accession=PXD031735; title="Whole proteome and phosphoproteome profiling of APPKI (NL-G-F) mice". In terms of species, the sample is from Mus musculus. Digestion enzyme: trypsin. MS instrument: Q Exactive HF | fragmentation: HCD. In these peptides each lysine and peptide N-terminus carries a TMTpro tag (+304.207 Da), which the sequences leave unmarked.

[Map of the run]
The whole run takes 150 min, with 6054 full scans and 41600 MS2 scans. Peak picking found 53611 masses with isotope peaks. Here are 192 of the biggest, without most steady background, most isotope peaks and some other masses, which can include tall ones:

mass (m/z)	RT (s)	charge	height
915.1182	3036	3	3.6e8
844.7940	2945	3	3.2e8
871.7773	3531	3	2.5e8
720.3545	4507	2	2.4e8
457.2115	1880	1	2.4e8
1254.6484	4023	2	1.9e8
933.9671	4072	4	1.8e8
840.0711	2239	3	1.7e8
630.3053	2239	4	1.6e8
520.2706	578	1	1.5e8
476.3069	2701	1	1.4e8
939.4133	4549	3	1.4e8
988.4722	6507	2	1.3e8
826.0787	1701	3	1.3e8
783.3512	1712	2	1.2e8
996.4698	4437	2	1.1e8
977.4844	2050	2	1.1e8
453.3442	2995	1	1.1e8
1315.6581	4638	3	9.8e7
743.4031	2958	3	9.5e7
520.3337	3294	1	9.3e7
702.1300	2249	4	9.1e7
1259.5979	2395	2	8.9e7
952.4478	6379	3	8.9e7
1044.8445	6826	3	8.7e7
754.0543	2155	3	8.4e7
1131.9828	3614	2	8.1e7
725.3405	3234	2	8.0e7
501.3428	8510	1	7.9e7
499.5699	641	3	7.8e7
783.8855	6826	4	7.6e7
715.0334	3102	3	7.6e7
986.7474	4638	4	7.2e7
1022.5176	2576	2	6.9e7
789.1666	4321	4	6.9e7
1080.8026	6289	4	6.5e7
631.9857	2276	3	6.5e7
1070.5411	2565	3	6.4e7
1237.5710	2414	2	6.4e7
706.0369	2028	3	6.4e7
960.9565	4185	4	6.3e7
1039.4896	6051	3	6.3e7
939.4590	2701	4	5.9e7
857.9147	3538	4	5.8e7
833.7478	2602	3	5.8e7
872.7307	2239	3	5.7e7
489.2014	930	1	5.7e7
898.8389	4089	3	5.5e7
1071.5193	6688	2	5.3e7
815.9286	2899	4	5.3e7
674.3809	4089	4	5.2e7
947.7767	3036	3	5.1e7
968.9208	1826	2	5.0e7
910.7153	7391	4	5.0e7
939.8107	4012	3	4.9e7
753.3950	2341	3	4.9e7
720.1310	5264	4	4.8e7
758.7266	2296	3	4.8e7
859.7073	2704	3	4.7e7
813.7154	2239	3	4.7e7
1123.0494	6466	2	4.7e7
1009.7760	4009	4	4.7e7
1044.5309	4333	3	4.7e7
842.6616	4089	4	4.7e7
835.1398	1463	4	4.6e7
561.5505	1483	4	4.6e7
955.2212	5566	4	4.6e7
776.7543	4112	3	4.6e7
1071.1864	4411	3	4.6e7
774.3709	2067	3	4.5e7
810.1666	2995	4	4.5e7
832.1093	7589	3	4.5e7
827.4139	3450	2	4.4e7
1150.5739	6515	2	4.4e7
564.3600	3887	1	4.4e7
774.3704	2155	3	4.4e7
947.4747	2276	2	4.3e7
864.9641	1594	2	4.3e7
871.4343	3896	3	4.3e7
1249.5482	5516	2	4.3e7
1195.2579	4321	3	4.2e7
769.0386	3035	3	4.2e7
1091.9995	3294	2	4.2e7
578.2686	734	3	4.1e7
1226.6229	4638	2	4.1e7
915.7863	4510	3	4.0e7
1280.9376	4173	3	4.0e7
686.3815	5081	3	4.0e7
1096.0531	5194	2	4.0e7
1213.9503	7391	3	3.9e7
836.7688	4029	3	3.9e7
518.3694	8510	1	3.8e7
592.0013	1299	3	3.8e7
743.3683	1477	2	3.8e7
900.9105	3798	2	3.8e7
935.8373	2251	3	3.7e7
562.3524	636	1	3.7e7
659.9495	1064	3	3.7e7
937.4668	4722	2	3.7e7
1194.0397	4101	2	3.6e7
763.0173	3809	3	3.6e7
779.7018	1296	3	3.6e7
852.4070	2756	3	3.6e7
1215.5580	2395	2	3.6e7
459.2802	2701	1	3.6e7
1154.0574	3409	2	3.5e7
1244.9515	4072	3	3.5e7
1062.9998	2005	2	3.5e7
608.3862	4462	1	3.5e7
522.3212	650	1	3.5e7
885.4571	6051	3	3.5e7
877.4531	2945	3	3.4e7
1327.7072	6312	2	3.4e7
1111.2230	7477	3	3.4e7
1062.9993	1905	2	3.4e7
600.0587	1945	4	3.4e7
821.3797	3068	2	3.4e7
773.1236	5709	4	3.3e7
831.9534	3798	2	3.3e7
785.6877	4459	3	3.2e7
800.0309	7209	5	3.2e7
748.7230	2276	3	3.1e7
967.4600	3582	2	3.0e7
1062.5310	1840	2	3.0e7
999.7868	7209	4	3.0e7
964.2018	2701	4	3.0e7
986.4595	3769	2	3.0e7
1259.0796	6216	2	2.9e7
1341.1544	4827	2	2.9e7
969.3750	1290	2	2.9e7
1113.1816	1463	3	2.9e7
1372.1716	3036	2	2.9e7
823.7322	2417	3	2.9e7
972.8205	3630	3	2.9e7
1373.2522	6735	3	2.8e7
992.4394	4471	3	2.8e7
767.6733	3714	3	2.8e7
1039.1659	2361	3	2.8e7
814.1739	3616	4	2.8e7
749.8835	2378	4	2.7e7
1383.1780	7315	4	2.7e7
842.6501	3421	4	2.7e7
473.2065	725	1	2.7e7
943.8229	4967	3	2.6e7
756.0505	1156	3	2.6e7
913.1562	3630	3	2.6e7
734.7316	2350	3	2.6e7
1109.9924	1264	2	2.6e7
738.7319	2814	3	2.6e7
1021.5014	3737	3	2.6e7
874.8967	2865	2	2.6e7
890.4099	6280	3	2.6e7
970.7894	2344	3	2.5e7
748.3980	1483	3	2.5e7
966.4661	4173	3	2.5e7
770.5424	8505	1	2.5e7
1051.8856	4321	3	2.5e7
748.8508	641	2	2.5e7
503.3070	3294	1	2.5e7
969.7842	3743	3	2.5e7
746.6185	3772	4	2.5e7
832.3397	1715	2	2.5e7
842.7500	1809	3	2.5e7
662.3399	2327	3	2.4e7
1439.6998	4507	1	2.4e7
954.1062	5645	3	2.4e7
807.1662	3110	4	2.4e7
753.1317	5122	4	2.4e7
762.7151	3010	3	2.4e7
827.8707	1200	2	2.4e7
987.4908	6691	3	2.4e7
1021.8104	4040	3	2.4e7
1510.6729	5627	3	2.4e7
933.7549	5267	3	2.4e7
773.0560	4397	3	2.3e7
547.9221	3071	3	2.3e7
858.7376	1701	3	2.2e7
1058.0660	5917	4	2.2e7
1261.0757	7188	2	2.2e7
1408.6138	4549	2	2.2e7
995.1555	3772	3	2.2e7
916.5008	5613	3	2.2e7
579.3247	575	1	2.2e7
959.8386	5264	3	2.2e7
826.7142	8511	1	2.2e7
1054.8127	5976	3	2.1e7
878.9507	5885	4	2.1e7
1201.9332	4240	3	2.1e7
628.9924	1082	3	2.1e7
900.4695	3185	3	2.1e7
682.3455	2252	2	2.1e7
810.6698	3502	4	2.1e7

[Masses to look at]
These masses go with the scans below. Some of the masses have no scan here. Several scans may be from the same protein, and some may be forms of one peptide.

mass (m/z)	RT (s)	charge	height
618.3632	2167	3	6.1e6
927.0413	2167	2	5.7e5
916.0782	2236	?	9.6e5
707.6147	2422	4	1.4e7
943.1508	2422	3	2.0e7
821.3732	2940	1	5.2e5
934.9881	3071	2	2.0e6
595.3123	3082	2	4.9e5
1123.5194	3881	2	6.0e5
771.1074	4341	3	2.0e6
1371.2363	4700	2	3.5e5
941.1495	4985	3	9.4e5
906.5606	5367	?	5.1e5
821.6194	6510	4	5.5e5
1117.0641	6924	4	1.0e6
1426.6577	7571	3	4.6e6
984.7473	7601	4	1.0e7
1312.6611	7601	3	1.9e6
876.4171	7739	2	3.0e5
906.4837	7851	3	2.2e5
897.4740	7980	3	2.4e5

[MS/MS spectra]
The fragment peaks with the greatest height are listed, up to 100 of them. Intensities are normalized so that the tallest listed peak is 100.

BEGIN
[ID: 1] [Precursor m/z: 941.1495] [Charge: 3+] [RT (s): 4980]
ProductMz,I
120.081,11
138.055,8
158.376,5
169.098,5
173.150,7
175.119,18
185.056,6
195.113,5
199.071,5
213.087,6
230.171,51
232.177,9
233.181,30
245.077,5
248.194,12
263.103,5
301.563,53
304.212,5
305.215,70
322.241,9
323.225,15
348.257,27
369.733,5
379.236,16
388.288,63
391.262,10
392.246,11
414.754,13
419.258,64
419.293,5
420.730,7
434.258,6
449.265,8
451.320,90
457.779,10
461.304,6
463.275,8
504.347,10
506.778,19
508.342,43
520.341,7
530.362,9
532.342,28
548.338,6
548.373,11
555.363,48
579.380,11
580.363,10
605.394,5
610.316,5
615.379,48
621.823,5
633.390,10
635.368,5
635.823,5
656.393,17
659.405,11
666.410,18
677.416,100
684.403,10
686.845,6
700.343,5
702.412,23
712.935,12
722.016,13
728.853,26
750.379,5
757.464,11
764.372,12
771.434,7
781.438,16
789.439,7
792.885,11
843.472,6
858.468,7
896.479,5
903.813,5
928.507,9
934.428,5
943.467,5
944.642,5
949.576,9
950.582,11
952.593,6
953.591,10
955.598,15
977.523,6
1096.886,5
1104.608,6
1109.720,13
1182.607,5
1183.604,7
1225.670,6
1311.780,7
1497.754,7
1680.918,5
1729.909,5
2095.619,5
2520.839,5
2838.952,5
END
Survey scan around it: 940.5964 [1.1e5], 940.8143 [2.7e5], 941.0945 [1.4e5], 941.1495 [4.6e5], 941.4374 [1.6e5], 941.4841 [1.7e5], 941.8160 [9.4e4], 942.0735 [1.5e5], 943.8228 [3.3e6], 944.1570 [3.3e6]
Peptide matches: {"NLTS[+79.9663]SS[+79.9663]LNDISDKPEK picked at isotope +1": 0.50, "NLTSS[+79.9663]S[+79.9663]LNDISDKPEK picked at isotope +1": 0.35, "NLTS[+79.9663]S[+79.9663]SLNDISDKPEK picked at isotope +1": 0.10, "NLT[+79.9663]SSS[+79.9663]LNDISDKPEK picked at isotope +1": 0.05}
Positional isomers that this scan does not fully resolve.
Peak annotations for the leading candidate:
* 305.22 = cleaved tag
* 391.26 = a1
* 419.26 = b1
* 451.32 = y1
* 504.35 = a2
* 532.34 = b2
* 555.36 = y4++
* 580.36 = y2
* 605.39 = a3
* 615.38 = b3-H2O
* 633.39 = b3
* 635.37 = int SDK
* 656.39 = y6++
* 659.41 = y3-H2O
* 677.42 = y3
* 702.41 = b4-H3PO4
* 712.94 = y7++
* 789.44 = b5-H3PO4
* 1109.72 = y4
* 1311.78 = y6

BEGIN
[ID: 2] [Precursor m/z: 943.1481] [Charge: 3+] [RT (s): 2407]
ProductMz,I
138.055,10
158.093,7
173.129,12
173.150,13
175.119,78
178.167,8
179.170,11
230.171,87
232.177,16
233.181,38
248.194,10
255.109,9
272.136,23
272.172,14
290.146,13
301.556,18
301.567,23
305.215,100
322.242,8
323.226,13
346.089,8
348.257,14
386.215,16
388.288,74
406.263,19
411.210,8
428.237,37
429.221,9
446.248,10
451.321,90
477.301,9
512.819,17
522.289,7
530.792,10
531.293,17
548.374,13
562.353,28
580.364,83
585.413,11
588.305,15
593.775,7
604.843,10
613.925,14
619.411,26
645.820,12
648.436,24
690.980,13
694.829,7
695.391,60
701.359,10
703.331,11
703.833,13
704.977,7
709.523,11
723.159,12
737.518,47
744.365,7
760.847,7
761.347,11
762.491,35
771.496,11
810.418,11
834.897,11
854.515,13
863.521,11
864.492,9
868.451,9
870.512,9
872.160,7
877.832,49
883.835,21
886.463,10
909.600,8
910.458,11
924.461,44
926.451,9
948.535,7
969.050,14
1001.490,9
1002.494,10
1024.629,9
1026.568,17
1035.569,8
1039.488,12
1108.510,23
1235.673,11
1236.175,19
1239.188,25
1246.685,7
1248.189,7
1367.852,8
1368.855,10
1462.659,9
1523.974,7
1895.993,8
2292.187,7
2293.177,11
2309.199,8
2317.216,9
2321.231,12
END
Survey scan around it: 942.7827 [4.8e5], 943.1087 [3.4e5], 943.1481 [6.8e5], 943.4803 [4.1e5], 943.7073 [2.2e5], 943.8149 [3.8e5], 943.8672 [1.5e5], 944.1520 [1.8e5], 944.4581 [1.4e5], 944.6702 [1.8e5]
Peptide matches: {"KKGS[+79.9663]LDS[+79.9663]DNDDEK": 0.99}
Peak annotations:
* 305.22 = cleaved tag
* 451.32 = y1
* 562.35 = y2-H2O
* 580.36 = y2
* 585.41 = b2++
* 613.93 = b3++
* 648.44 = b4-H3PO4++
* 695.39 = y3
* 704.98 = b5-H3PO4++
* 709.52 = a1
* 737.52 = b1
* 762.49 = b6-H3PO4++
* 810.42 = y4
* 886.46 = b7-NH3++
* 924.46 = y5
* 1039.49 = y6
* 1108.51 = y7-H3PO4
* 1523.97 = b6-H3PO4

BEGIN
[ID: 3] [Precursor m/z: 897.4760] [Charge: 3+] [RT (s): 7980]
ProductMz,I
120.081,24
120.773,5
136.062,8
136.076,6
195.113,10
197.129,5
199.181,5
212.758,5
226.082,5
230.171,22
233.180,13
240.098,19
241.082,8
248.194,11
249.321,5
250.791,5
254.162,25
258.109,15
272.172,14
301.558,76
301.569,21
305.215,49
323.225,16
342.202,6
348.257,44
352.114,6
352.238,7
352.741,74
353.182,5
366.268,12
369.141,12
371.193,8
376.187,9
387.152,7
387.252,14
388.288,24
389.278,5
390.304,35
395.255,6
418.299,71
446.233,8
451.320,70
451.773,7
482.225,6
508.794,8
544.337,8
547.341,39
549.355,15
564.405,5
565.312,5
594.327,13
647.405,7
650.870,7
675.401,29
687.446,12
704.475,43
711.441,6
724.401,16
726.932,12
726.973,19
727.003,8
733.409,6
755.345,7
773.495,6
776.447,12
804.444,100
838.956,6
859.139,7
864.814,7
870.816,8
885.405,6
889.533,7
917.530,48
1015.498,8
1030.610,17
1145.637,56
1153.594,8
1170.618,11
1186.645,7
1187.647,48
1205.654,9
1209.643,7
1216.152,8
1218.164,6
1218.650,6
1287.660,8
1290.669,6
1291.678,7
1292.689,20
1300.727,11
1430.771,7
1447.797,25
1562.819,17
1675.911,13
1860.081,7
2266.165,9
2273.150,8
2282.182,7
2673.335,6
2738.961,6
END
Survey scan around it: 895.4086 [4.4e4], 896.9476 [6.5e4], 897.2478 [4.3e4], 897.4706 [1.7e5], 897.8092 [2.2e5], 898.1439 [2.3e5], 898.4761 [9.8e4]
Peptide matches: {"LEQEILDFIGNNES[+79.9663]PRK": 0.99}
Peak annotations:
* 120.08 = immonium F
* 240.10 = int EQ-H2O
* 254.16 = int PR
* 258.11 = int EQ
* 305.22 = cleaved tag
* 342.20 = int ILD
* 352.74 = y3++
* 353.18 = int QEI-H2O
* 369.14 = int EQE-H2O
* 371.19 = int QEI
* 376.19 = int LDF
* 387.15 = int EQE
* 387.25 = y4-H3PO4++
* 390.30 = a1
* 418.30 = b1
* 451.32 = y1
* 451.77 = y5-H3PO4++
* 508.79 = y6-H3PO4++
* 547.34 = b2
* 594.33 = y8-H3PO4++
* 647.41 = a3
* 650.87 = y9-H3PO4++
* 675.40 = b3
* 687.45 = y3-NH3
* 704.48 = y3
* 724.40 = y10-H3PO4++
* 773.50 = y4-H3PO4
* 776.45 = a4
* 804.44 = b4
* 864.81 = precursor-H3PO4+++
* 889.53 = a5
* 917.53 = b5
* 1030.61 = b6
* 1145.64 = b7
* 1187.65 = y8-H3PO4
* 1300.73 = y9-H3PO4
* 1447.80 = y10-H3PO4
* 1562.82 = y11-H3PO4
* 1675.91 = y12-H3PO4

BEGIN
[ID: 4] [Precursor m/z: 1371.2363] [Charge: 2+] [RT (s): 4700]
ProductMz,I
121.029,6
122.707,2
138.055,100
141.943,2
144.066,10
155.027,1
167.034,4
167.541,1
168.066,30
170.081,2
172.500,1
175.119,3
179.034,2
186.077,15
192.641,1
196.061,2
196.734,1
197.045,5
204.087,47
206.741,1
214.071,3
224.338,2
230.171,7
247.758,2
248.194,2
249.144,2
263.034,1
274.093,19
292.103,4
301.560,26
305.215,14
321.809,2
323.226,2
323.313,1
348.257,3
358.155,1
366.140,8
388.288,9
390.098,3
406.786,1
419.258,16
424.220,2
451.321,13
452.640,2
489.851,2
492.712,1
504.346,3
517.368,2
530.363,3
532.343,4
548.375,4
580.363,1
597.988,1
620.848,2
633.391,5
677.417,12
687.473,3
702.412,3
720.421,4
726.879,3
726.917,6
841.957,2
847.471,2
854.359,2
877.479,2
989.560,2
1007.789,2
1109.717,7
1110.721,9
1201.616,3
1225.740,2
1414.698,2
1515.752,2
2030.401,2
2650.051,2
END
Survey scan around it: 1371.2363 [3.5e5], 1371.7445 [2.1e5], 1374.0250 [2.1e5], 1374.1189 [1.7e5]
Peptide matches: {"NLTSS[+79.9663]SLNDISDKPEK picked at isotope +1": 0.45, "NLTSSS[+79.9663]LNDISDKPEK picked at isotope +1": 0.30, "NLTSSSLNDIS[+79.9663]DKPEK picked at isotope +1": 0.15}
Positional isomers that this scan does not fully resolve.
Peak annotations for the leading candidate:
* 305.22 = cleaved tag
* 419.26 = b1
* 451.32 = y1
* 504.35 = a2
* 532.34 = b2
* 580.36 = y2
* 633.39 = b3
* 677.42 = y3
* 702.41 = b4-H2O
* 720.42 = b4
* 989.56 = b7-H3PO4
* 1109.72 = y4
* 1110.72 = y4 iso1

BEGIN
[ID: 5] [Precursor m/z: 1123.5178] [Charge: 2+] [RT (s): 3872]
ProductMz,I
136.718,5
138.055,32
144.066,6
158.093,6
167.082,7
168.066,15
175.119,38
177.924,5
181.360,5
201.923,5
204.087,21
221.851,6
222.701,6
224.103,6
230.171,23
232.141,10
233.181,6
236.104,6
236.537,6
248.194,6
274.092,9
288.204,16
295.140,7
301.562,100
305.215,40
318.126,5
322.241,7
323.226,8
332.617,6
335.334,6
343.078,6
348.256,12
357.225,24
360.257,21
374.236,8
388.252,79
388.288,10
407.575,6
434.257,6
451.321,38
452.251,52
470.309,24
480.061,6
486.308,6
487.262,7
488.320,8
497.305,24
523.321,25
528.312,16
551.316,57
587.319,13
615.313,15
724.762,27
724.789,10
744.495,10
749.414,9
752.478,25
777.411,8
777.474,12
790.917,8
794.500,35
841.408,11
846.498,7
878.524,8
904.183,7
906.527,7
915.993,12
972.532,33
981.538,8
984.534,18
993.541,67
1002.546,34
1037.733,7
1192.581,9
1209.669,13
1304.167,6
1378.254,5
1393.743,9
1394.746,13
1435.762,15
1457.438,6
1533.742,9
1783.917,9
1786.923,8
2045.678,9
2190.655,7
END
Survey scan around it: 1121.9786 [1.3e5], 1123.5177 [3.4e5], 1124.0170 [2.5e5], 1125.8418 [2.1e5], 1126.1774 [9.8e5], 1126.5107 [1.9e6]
Peptide matches: {"M[+15.9949]YPESTTGS[+79.9663]PARLS[+79.9663]LR": 0.65, "M[+15.9949]YPES[+79.9663]TTGSPARLS[+79.9663]LR": 0.15, "M[+15.9949]YPEST[+79.9663]TGSPARLS[+79.9663]LR": 0.05, "M[+15.9949]YPESTT[+79.9663]GSPARLS[+79.9663]LR": 0.05}
Positional isomers that this scan does not fully resolve.
Peak annotations for the leading candidate:
* 158.09 = y1-NH3
* 175.12 = y1
* 288.20 = y2
* 305.22 = cleaved tag
* 357.23 = y3-H3PO4
* 452.25 = b1
* 470.31 = y4-H3PO4
* 551.32 = b2-CH4SO
* 587.32 = a2
* 615.31 = b2
* 777.41 = y6-H2O
* 794.50 = y7-H3PO4
* 841.41 = b4
* 1533.74 = y14-H3PO4

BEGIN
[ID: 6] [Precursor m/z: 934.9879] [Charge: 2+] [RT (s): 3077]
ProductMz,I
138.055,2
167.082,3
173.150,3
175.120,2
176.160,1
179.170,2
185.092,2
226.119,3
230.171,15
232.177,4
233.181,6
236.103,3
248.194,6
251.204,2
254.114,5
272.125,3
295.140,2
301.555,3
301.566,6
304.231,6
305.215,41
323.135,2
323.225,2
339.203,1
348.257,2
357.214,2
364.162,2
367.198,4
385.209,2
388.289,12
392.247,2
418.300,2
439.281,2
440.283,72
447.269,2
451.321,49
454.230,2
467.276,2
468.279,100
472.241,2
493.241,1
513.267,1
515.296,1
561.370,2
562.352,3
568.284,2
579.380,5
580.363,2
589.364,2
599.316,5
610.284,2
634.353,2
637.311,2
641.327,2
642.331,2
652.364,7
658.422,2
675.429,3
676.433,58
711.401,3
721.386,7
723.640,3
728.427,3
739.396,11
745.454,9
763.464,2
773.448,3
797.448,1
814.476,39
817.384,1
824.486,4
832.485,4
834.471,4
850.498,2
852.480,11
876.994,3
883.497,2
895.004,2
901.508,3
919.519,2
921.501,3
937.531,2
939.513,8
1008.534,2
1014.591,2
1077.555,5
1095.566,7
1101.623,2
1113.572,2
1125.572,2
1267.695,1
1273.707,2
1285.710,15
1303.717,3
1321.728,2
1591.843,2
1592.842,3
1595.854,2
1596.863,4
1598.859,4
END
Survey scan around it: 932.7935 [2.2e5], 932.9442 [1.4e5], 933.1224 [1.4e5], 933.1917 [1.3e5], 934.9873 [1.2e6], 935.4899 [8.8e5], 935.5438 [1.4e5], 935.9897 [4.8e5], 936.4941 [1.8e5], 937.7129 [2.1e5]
Peptide matches: {"YPSSISS[+79.9663]SPQK": 0.45, "YPSSISSS[+79.9663]PQK": 0.30, "YPSSIS[+79.9663]SSPQK": 0.20}
Positional isomers that this scan does not fully resolve.
Peak annotations for the leading candidate:
* 167.08 = int PS-H2O
* 185.09 = int PS
* 226.12 = int PQ
* 254.11 = int PSS-H2O
* 272.13 = int PSS
* 305.22 = cleaved tag
* 385.21 = int PSSI
* 440.28 = a1
* 451.32 = y1
* 468.28 = b1
* 472.24 = int PSSIS
* 561.37 = y2-H2O
* 562.35 = y2-NH3
* 579.38 = y2
* 634.35 = b3-H2O
* 652.36 = b3
* 658.42 = y3-H2O
* 676.43 = y3
* 711.40 = a4
* 721.39 = b4-H2O
* 739.40 = b4
* 745.45 = y4-H2O
* 763.46 = y4
* 824.49 = a5
* 832.49 = y5-H3PO4
* 834.47 = b5-H2O
* 852.48 = b5
* 919.52 = y6-H3PO4
* 921.50 = b6-H2O
* 939.51 = b6
* 1008.53 = b7-H3PO4
* 1095.57 = b8-H3PO4
* 1303.72 = y10-H3PO4

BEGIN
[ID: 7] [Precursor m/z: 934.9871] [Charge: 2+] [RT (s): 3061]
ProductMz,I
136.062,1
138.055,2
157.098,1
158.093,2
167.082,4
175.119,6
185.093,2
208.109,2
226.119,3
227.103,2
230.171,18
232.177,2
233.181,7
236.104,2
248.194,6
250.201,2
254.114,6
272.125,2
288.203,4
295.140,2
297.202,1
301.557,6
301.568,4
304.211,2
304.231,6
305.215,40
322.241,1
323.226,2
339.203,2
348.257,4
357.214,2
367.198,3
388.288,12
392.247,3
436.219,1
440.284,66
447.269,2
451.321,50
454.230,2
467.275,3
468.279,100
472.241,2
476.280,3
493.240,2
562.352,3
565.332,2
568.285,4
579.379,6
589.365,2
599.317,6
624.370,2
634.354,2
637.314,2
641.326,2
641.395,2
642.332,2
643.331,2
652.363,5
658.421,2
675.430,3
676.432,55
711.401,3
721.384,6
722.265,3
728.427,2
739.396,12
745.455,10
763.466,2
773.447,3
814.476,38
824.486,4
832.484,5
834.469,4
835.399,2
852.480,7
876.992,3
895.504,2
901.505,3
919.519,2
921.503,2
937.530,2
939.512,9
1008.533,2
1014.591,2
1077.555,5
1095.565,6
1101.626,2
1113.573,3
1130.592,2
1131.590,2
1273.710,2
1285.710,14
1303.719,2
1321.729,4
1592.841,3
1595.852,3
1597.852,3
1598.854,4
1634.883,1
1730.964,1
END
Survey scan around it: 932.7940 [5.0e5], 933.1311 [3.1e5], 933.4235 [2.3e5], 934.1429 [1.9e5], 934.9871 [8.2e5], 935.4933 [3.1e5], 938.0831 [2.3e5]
Peptide matches: {"YPSSISS[+79.9663]SPQK": 0.55, "YPSSISSS[+79.9663]PQK": 0.40}
Positional isomers that this scan does not fully resolve.
Peak annotations for the leading candidate:
* 157.10 = int PS-CO
* 167.08 = int PS-H2O
* 185.09 = int PS
* 226.12 = int PQ
* 254.11 = int PSS-H2O
* 272.13 = int PSS
* 305.22 = cleaved tag
* 440.28 = a1
* 451.32 = y1
* 468.28 = b1
* 472.24 = int PSSIS
* 562.35 = y2-NH3
* 565.33 = b2
* 579.38 = y2
* 624.37 = a3
* 634.35 = b3-H2O
* 652.36 = b3
* 658.42 = y3-H2O
* 676.43 = y3
* 711.40 = a4
* 721.38 = b4-H2O
* 739.40 = b4
* 745.46 = y4-H2O
* 763.47 = y4
* 824.49 = a5
* 832.48 = y5-H3PO4
* 834.47 = b5-H2O
* 852.48 = b5
* 919.52 = y6-H3PO4
* 921.50 = b6-H2O
* 939.51 = b6
* 1008.53 = b7-H3PO4
* 1095.57 = b8-H3PO4
* 1303.72 = y10-H3PO4

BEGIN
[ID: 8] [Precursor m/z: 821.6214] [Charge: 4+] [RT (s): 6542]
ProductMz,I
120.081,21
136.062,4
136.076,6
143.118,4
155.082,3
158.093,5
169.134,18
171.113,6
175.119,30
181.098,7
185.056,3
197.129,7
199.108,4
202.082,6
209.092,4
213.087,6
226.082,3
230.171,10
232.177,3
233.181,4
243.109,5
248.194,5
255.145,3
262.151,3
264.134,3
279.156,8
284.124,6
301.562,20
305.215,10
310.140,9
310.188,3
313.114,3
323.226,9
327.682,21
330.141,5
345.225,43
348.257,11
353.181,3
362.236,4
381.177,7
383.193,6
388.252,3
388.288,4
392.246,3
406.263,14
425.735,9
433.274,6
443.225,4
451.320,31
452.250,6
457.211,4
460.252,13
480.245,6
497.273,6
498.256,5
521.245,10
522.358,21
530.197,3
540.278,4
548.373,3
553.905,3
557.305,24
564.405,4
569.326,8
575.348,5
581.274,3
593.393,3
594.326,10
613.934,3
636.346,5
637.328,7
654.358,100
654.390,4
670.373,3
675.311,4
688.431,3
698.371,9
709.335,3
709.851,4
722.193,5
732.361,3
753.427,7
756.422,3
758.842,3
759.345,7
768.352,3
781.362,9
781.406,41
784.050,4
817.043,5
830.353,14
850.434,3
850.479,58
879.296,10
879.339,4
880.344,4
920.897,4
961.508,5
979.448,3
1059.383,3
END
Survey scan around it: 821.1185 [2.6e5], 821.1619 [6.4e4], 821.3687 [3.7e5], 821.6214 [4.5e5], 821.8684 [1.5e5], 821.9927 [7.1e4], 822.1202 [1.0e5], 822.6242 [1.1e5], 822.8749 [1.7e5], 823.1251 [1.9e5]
Peptide matches: no reliable match

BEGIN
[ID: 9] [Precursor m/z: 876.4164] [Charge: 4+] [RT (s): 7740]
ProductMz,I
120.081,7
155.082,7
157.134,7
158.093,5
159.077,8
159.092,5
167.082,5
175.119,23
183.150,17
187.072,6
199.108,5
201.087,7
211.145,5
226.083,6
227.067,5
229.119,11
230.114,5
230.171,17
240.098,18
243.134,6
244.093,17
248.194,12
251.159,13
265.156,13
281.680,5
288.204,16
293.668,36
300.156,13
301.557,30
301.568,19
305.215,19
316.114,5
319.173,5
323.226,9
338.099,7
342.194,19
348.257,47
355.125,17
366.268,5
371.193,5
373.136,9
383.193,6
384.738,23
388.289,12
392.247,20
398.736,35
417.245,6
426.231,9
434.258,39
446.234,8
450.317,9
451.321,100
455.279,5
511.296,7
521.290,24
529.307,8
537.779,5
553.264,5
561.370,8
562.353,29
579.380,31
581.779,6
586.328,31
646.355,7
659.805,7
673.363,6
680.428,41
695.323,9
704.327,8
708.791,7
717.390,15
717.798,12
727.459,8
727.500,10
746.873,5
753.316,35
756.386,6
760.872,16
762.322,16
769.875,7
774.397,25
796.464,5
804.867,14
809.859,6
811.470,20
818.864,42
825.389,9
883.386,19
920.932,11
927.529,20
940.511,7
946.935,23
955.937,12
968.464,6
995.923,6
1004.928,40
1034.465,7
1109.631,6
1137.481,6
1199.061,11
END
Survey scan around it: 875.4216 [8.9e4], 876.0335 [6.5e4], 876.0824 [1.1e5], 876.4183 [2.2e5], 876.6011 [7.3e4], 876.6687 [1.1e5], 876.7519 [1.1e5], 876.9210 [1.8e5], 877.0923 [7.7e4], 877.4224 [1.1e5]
Peptide matches: {"SEPSS[+79.9663]PDHGSSAIEQDLAALDAEMTQK": 0.60, "SEPS[+79.9663]SPDHGSSAIEQDLAALDAEMTQK": 0.25}
Positional isomers that this scan does not fully resolve.
Peak annotations for the leading candidate:
* 281.68 = y2-NH3++
* 300.16 = int DLA
* 305.22 = cleaved tag
* 316.11 = int DAE
* 355.13 = int EQD-H2O
* 371.19 = int IEQ
* 373.14 = int EQD
* 392.25 = b1
* 451.32 = y1
* 521.29 = b2
* 561.37 = y2-H2O
* 562.35 = y2-NH3
* 579.38 = y2
* 680.43 = y3
* 717.80 = b11-H2O++
* 753.32 = b12-H2O++
* 762.32 = b12++
* 769.88 = b13-H3PO4++
* 774.40 = b5-H3PO4
* 809.86 = b13-H2O++
* 811.47 = y4
* 818.86 = b13++
* 883.39 = b14++
* 940.51 = y5
* 955.94 = b16-H3PO4++
* 995.92 = b16-H2O++
* 1004.93 = b16++

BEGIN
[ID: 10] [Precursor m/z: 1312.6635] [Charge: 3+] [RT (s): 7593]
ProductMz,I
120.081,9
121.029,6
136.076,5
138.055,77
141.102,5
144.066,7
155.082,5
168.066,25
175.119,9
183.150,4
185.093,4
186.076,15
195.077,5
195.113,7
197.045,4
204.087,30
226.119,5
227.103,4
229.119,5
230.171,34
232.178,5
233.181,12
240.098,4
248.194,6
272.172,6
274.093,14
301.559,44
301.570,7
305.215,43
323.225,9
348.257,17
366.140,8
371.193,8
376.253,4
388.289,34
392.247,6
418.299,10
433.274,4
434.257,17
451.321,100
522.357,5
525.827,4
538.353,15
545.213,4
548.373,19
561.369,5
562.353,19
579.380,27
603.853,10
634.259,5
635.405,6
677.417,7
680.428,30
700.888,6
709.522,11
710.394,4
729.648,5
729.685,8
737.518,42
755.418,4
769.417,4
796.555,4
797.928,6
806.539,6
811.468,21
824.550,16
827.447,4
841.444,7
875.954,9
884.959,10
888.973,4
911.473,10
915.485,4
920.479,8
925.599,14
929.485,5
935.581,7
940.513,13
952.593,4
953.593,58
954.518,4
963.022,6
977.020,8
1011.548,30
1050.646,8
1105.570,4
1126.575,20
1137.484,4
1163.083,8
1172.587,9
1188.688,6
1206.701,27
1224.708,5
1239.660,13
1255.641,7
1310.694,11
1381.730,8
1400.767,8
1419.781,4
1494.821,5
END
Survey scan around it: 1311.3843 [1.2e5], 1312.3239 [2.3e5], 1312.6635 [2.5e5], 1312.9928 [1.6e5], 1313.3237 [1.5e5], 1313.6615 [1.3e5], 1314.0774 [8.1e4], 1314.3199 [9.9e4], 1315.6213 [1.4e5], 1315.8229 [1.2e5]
Peptide matches: {"KSEPSS[+79.9663]PDHGSSAIEQDLAALDAEMTQK picked at isotope +1": 0.60, "KSEPSSPDHGS[+79.9663]SAIEQDLAALDAEMTQK picked at isotope +1": 0.10, "KSEPSSPDHGSS[+79.9663]AIEQDLAALDAEMTQK picked at isotope +1": 0.10, "KSEPS[+79.9663]SPDHGSSAIEQDLAALDAEMTQK picked at isotope +1": 0.10}
Positional isomers that this scan does not fully resolve.
Peak annotations for the leading candidate:
* 185.09 = int PS
* 227.10 = int EP
* 229.12 = int DL
* 305.22 = cleaved tag
* 371.19 = int IEQ
* 451.32 = y1
* 525.83 = b4++
* 561.37 = y2-H2O
* 562.35 = y2-NH3
* 579.38 = y2
* 603.85 = b6-H3PO4++
* 680.43 = y3
* 709.52 = a1
* 737.52 = b1
* 796.56 = a2
* 806.54 = b2-H2O
* 811.47 = y4
* 824.55 = b2
* 925.60 = a3
* 929.49 = b13-H3PO4++
* 935.58 = b3-H2O
* 940.51 = y5
* 953.59 = b3
* 1011.55 = y6
* 1050.65 = b4
* 1126.58 = y7
* 1206.70 = b6-H3PO4
* 1239.66 = y8
* 1310.69 = y9
* 1381.73 = y10
* 1494.82 = y11

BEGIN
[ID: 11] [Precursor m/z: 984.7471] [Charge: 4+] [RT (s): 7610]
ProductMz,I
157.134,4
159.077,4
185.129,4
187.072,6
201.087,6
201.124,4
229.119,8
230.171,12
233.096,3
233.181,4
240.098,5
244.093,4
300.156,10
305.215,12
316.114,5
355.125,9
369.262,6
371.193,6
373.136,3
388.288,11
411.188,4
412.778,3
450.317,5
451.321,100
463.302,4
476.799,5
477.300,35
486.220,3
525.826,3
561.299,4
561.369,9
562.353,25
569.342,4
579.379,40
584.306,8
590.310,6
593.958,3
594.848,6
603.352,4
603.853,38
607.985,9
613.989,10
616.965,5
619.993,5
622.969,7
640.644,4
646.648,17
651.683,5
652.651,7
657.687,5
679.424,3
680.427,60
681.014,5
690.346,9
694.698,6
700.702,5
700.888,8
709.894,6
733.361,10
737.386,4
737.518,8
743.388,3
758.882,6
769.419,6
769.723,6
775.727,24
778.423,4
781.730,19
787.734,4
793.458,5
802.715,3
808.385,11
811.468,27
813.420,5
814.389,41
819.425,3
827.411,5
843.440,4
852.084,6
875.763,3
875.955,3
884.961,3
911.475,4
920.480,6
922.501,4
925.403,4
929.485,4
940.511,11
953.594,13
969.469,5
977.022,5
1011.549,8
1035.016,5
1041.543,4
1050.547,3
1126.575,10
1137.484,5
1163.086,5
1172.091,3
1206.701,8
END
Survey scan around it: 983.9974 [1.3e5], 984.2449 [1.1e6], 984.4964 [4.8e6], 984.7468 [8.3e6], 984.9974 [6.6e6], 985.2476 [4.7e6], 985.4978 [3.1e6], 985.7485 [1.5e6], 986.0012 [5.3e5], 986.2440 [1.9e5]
Peptide matches: {"KSEPSS[+79.9663]PDHGSSAIEQDLAALDAEMTQK picked at isotope +1": 0.95}
Peak annotations:
* 157.13 = int AI-CO
* 159.08 = int SA
* 185.13 = int AI
* 187.07 = int DA
* 201.09 = int AE
* 201.12 = int DL-CO
* 229.12 = int DL
* 233.10 = int MT
* 244.09 = int QD
* 300.16 = int DLA
* 305.22 = cleaved tag
* 316.11 = int DAE
* 355.13 = int EQD-H2O
* 369.26 = b1++
* 371.19 = int IEQ
* 373.14 = int EQD
* 412.78 = b2++
* 451.32 = y1
* 477.30 = b3++
* 486.22 = int IEQD
* 525.83 = b4++
* 561.37 = y2-H2O
* 562.35 = y2-NH3
* 569.34 = b5++
* 579.38 = y2
* 603.85 = b6-H3PO4++
* 652.65 = b13+++
* 680.43 = y3
* 690.35 = b14+++
* 709.89 = b8-H3PO4++
* 733.36 = b15+++
* 737.52 = b1
* 758.88 = b8++
* 778.42 = b9-H3PO4++
* 793.46 = y4-H2O
* 811.47 = y4
* 814.39 = b17+++
* 827.41 = b9++
* 852.08 = b18+++
* 875.76 = b19+++
* 922.50 = y5-H2O
* 929.49 = b13-H3PO4++
* 940.51 = y5
* 953.59 = b3
* 969.47 = b13-H2O++
* 1011.55 = y6
* 1035.02 = b14++
* 1050.55 = b15-H3PO4++
* 1126.58 = y7
* 1172.09 = b17-H3PO4++
* 1206.70 = b6-H3PO4

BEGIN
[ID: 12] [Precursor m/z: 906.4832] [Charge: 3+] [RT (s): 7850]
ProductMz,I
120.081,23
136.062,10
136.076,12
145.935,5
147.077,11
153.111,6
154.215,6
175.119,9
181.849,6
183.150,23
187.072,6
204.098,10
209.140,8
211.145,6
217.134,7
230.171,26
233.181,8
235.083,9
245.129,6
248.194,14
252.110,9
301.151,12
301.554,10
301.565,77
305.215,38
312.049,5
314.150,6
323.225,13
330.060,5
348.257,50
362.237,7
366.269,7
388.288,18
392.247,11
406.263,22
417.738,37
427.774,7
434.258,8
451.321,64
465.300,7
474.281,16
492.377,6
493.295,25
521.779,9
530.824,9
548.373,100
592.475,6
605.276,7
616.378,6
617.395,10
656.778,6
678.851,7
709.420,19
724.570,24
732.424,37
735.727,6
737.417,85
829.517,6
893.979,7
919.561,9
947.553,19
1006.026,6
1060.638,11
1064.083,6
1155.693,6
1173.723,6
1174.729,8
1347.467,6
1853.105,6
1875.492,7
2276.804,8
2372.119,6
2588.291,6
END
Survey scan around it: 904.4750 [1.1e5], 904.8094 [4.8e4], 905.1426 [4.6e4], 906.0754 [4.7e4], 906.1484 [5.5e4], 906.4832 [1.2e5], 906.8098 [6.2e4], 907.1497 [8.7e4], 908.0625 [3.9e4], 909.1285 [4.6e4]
Peptide matches: {"TSPFPILLSFENHVDS[+79.9663]PK picked at isotope +1": 0.95}
Peak annotations:
* 120.08 = immonium F
* 305.22 = cleaved tag
* 406.26 = b1
* 451.32 = y1
* 465.30 = a2
* 493.30 = b2
* 548.37 = y2
* 617.40 = y3-H3PO4
* 709.42 = a4
* 732.42 = y4-H3PO4
* 737.42 = b4
* 919.56 = a6
* 947.55 = b6
* 1060.64 = b7
* 1173.72 = b8
* 1174.73 = b8 iso1

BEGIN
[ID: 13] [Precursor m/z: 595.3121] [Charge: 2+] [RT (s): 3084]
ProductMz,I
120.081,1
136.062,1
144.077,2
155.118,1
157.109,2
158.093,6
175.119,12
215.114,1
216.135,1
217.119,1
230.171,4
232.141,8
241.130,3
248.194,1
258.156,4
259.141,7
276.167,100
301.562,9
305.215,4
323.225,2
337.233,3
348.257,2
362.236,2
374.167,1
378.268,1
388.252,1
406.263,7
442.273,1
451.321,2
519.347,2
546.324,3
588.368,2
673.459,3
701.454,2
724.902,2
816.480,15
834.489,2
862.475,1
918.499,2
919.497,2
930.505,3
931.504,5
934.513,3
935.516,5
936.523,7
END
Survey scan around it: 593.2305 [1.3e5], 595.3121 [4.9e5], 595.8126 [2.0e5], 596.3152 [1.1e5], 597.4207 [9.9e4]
Peptide matches: {"TLS[+79.9663]LDTR": 0.99}
Peak annotations:
* 157.11 = y1-H2O
* 158.09 = y1-NH3
* 175.12 = y1
* 258.16 = y2-H2O
* 259.14 = y2-NH3
* 276.17 = y2
* 305.22 = cleaved tag
* 374.17 = y3-NH3
* 378.27 = a1
* 406.26 = b1
* 519.35 = b2
* 546.32 = precursor-H3PO4++
* 588.37 = b3-H3PO4
* 701.45 = b4-H3PO4
* 816.48 = b5-H3PO4

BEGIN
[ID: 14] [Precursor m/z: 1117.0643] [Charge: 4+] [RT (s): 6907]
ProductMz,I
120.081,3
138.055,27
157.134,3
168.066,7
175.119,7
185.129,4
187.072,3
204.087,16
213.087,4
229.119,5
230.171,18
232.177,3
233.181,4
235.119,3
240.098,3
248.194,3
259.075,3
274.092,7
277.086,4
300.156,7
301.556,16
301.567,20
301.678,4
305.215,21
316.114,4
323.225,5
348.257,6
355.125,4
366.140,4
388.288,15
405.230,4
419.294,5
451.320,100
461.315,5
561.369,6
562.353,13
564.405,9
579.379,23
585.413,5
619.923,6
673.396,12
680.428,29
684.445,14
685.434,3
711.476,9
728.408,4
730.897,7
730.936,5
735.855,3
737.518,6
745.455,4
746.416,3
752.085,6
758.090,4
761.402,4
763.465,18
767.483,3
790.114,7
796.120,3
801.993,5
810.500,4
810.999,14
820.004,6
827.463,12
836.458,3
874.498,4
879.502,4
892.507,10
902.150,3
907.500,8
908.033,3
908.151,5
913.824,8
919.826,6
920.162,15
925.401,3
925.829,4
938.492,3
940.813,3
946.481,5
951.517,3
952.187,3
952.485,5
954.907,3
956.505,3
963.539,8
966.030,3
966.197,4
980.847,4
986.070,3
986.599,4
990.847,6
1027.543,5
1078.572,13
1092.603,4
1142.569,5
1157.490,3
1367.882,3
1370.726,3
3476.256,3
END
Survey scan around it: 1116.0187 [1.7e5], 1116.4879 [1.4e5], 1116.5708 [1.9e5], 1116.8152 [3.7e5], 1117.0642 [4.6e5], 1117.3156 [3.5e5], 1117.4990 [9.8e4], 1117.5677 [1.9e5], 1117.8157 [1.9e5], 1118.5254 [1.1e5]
Peptide matches: {"KKS[+79.9663]EPSS[+79.9663]PDHGSSAIEQDLAALDAEM[+15.9949]TQK picked at isotope +2": 0.40, "KKS[+79.9663]EPSSPDHGS[+79.9663]SAIEQDLAALDAEM[+15.9949]TQK picked at isotope +2": 0.15, "KKS[+79.9663]EPSSPDHGSS[+79.9663]AIEQDLAALDAEM[+15.9949]TQK picked at isotope +2": 0.15, "KKS[+79.9663]EPS[+79.9663]SPDHGSSAIEQDLAALDAEM[+15.9949]TQK picked at isotope +2": 0.10}
Positional isomers that this scan does not fully resolve.
Peak annotations for the leading candidate:
* 300.16 = int DLA
* 305.22 = cleaved tag
* 316.11 = int DAE
* 405.23 = y4-H2O++
* 451.32 = y1
* 561.37 = y2-H2O
* 562.35 = y2-NH3
* 579.38 = y2
* 585.41 = b2++
* 619.92 = b3-H3PO4++
* 680.43 = y3
* 684.45 = b4-H3PO4++
* 737.52 = b1
* 763.47 = y4-CH4SO
* 827.46 = y4
* 892.51 = y5-CH4SO
* 938.49 = y5-H2O
* 956.51 = y5
* 963.54 = y6-CH4SO
* 966.03 = b9-H3PO4++
* 1027.54 = y6
* 1078.57 = y7-CH4SO
* 1142.57 = y7
* 1367.88 = b4-H3PO4

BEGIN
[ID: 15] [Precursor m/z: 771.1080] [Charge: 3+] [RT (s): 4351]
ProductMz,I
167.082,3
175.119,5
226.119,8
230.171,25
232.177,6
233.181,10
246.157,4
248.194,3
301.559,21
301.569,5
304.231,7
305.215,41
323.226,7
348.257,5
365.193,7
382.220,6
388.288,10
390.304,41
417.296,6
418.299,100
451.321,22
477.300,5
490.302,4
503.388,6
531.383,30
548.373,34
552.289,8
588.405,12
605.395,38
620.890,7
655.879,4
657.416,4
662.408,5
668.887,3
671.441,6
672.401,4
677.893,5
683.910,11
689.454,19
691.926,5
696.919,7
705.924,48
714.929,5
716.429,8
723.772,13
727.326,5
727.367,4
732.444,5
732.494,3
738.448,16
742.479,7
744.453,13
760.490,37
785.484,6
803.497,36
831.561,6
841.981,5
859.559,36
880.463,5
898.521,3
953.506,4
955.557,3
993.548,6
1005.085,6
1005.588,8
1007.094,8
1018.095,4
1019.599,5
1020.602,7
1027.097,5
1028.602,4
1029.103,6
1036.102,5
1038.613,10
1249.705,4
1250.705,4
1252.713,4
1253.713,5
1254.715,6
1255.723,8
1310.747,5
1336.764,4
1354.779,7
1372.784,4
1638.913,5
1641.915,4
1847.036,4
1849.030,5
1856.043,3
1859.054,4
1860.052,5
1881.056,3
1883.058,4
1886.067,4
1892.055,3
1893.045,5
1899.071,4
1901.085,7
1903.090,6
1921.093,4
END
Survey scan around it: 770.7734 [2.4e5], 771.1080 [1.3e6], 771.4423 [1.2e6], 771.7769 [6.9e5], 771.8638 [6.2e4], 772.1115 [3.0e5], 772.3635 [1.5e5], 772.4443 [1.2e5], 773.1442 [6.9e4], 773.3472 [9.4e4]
Peptide matches: {"LIGTAVPQRTS[+79.9663]PTGPK": 0.80, "LIGTAVPQRT[+79.9663]SPTGPK": 0.20}
Positional isomers that this scan does not fully resolve.
Peak annotations for the leading candidate:
* 226.12 = int PQ
* 305.22 = cleaved tag
* 382.22 = int PQR
* 390.30 = a1
* 418.30 = b1
* 451.32 = y1
* 503.39 = a2
* 531.38 = b2
* 548.37 = y2
* 588.41 = b3
* 605.40 = y3
* 620.89 = b9++
* 662.41 = b10-H2O++
* 671.44 = b4-H2O
* 677.89 = y10-H3PO4++
* 689.45 = b4
* 705.92 = b11-H3PO4++
* 732.49 = a5
* 738.45 = precursor-H3PO4+++
* 742.48 = b5-H2O
* 760.49 = b5
* 785.48 = y5-H2O
* 803.50 = y5
* 831.56 = a6
* 841.98 = y14-H3PO4++
* 859.56 = b6
* 898.52 = y15-H3PO4++
* 1354.78 = y10-H3PO4

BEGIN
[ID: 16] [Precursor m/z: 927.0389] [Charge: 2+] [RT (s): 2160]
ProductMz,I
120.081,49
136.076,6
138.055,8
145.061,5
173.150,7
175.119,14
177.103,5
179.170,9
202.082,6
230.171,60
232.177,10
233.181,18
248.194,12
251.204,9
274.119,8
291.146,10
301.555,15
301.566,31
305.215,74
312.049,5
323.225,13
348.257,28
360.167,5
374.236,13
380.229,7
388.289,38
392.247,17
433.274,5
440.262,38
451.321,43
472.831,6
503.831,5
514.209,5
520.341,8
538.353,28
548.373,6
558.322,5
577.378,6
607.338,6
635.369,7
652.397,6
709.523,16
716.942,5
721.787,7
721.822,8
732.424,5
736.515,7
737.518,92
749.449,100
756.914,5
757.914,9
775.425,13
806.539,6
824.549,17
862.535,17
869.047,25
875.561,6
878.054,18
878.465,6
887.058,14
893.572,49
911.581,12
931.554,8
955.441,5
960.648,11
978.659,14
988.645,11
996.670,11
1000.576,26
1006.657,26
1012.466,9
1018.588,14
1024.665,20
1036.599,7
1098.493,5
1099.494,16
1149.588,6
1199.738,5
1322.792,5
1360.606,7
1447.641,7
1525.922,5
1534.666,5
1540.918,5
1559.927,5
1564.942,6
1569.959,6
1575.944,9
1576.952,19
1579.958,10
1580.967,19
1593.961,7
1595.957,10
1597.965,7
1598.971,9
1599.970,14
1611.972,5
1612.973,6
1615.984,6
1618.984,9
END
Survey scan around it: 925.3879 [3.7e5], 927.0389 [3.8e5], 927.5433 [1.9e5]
Peptide matches: {"KSS[+79.9663]LPNSK": 0.99}
Peak annotations:
* 305.22 = cleaved tag
* 451.32 = y1
* 503.83 = b4-H3PO4++
* 520.34 = y2-H2O
* 538.35 = y2
* 635.37 = y3-NH3
* 652.40 = y3
* 709.52 = a1
* 732.42 = y4-NH3
* 737.52 = b1
* 749.45 = y4
* 806.54 = b2-H2O
* 824.55 = b2
* 862.54 = y5
* 878.05 = precursor-H3PO4++
* 893.57 = b3-H3PO4
* 931.55 = y6-H3PO4
* 1006.66 = b4-H3PO4
* 1018.59 = y7-H3PO4

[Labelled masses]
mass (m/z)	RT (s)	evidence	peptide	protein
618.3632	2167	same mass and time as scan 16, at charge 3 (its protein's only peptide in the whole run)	KSS[+79.9663]LPNSK	Ptprd (rests on one peptide)
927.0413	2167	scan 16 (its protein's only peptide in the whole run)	KSS[+79.9663]LPNSK	Ptprd (rests on one peptide)
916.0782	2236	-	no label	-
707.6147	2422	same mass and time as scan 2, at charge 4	KKGS[+79.9663]LDS[+79.9663]DNDDEK	Slc4a4
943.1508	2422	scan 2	KKGS[+79.9663]LDS[+79.9663]DNDDEK	Slc4a4
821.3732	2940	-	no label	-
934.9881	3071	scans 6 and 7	YPSSISS[+79.9663]SPQK (site uncertain)	Ubap2l
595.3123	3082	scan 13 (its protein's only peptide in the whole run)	TLS[+79.9663]LDTR	Cacna1i (rests on one peptide)
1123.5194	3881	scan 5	M[+15.9949]YPESTTGS[+79.9663]PARLS[+79.9663]LR (site uncertain)	Kcnab2
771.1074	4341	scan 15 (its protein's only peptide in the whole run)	LIGTAVPQRTS[+79.9663]PTGPK (site uncertain)	Mapre3 (rests on one peptide)
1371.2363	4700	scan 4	NLTSS[+79.9663]SLNDISDKPEK picked at isotope +1 (site uncertain)	Slc4a4
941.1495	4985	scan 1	NLTS[+79.9663]SS[+79.9663]LNDISDKPEK picked at isotope +1 (site uncertain)	Slc4a4
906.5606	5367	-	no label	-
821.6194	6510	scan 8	no label	-
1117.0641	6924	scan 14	KKS[+79.9663]EPSS[+79.9663]PDHGSSAIEQDLAALDAEM[+15.9949]TQK picked at isotope +2 (site uncertain)	Plcb1
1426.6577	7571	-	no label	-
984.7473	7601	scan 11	KSEPSS[+79.9663]PDHGSSAIEQDLAALDAEMTQK picked at isotope +1	Plcb1
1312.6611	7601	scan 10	KSEPSS[+79.9663]PDHGSSAIEQDLAALDAEMTQK picked at isotope +1 (site uncertain)	Plcb1
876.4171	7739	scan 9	SEPSS[+79.9663]PDHGSSAIEQDLAALDAEMTQK (site uncertain)	Plcb1
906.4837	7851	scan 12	TSPFPILLSFENHVDS[+79.9663]PK picked at isotope +1	Plcb1
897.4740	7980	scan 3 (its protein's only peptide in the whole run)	LEQEILDFIGNNES[+79.9663]PRK	R3hdm1 (rests on one peptide)

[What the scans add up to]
- Scans 1, 2 and 4: 2 peptides of Anion exchange protein (Slc4a4, E9Q8N8). These scans cover residues 252-267 and 1023-1035 of its 1094 residues.
- Scans 9, 10, 11, 12 and 14: 4 peptides of 1-phosphatidylinositol 4,5-bisphosphate phosphodiesterase beta-1 (Plcb1, Q9Z1B3). These scans cover residues 402-419 and 976-1004 of its 1216 residues.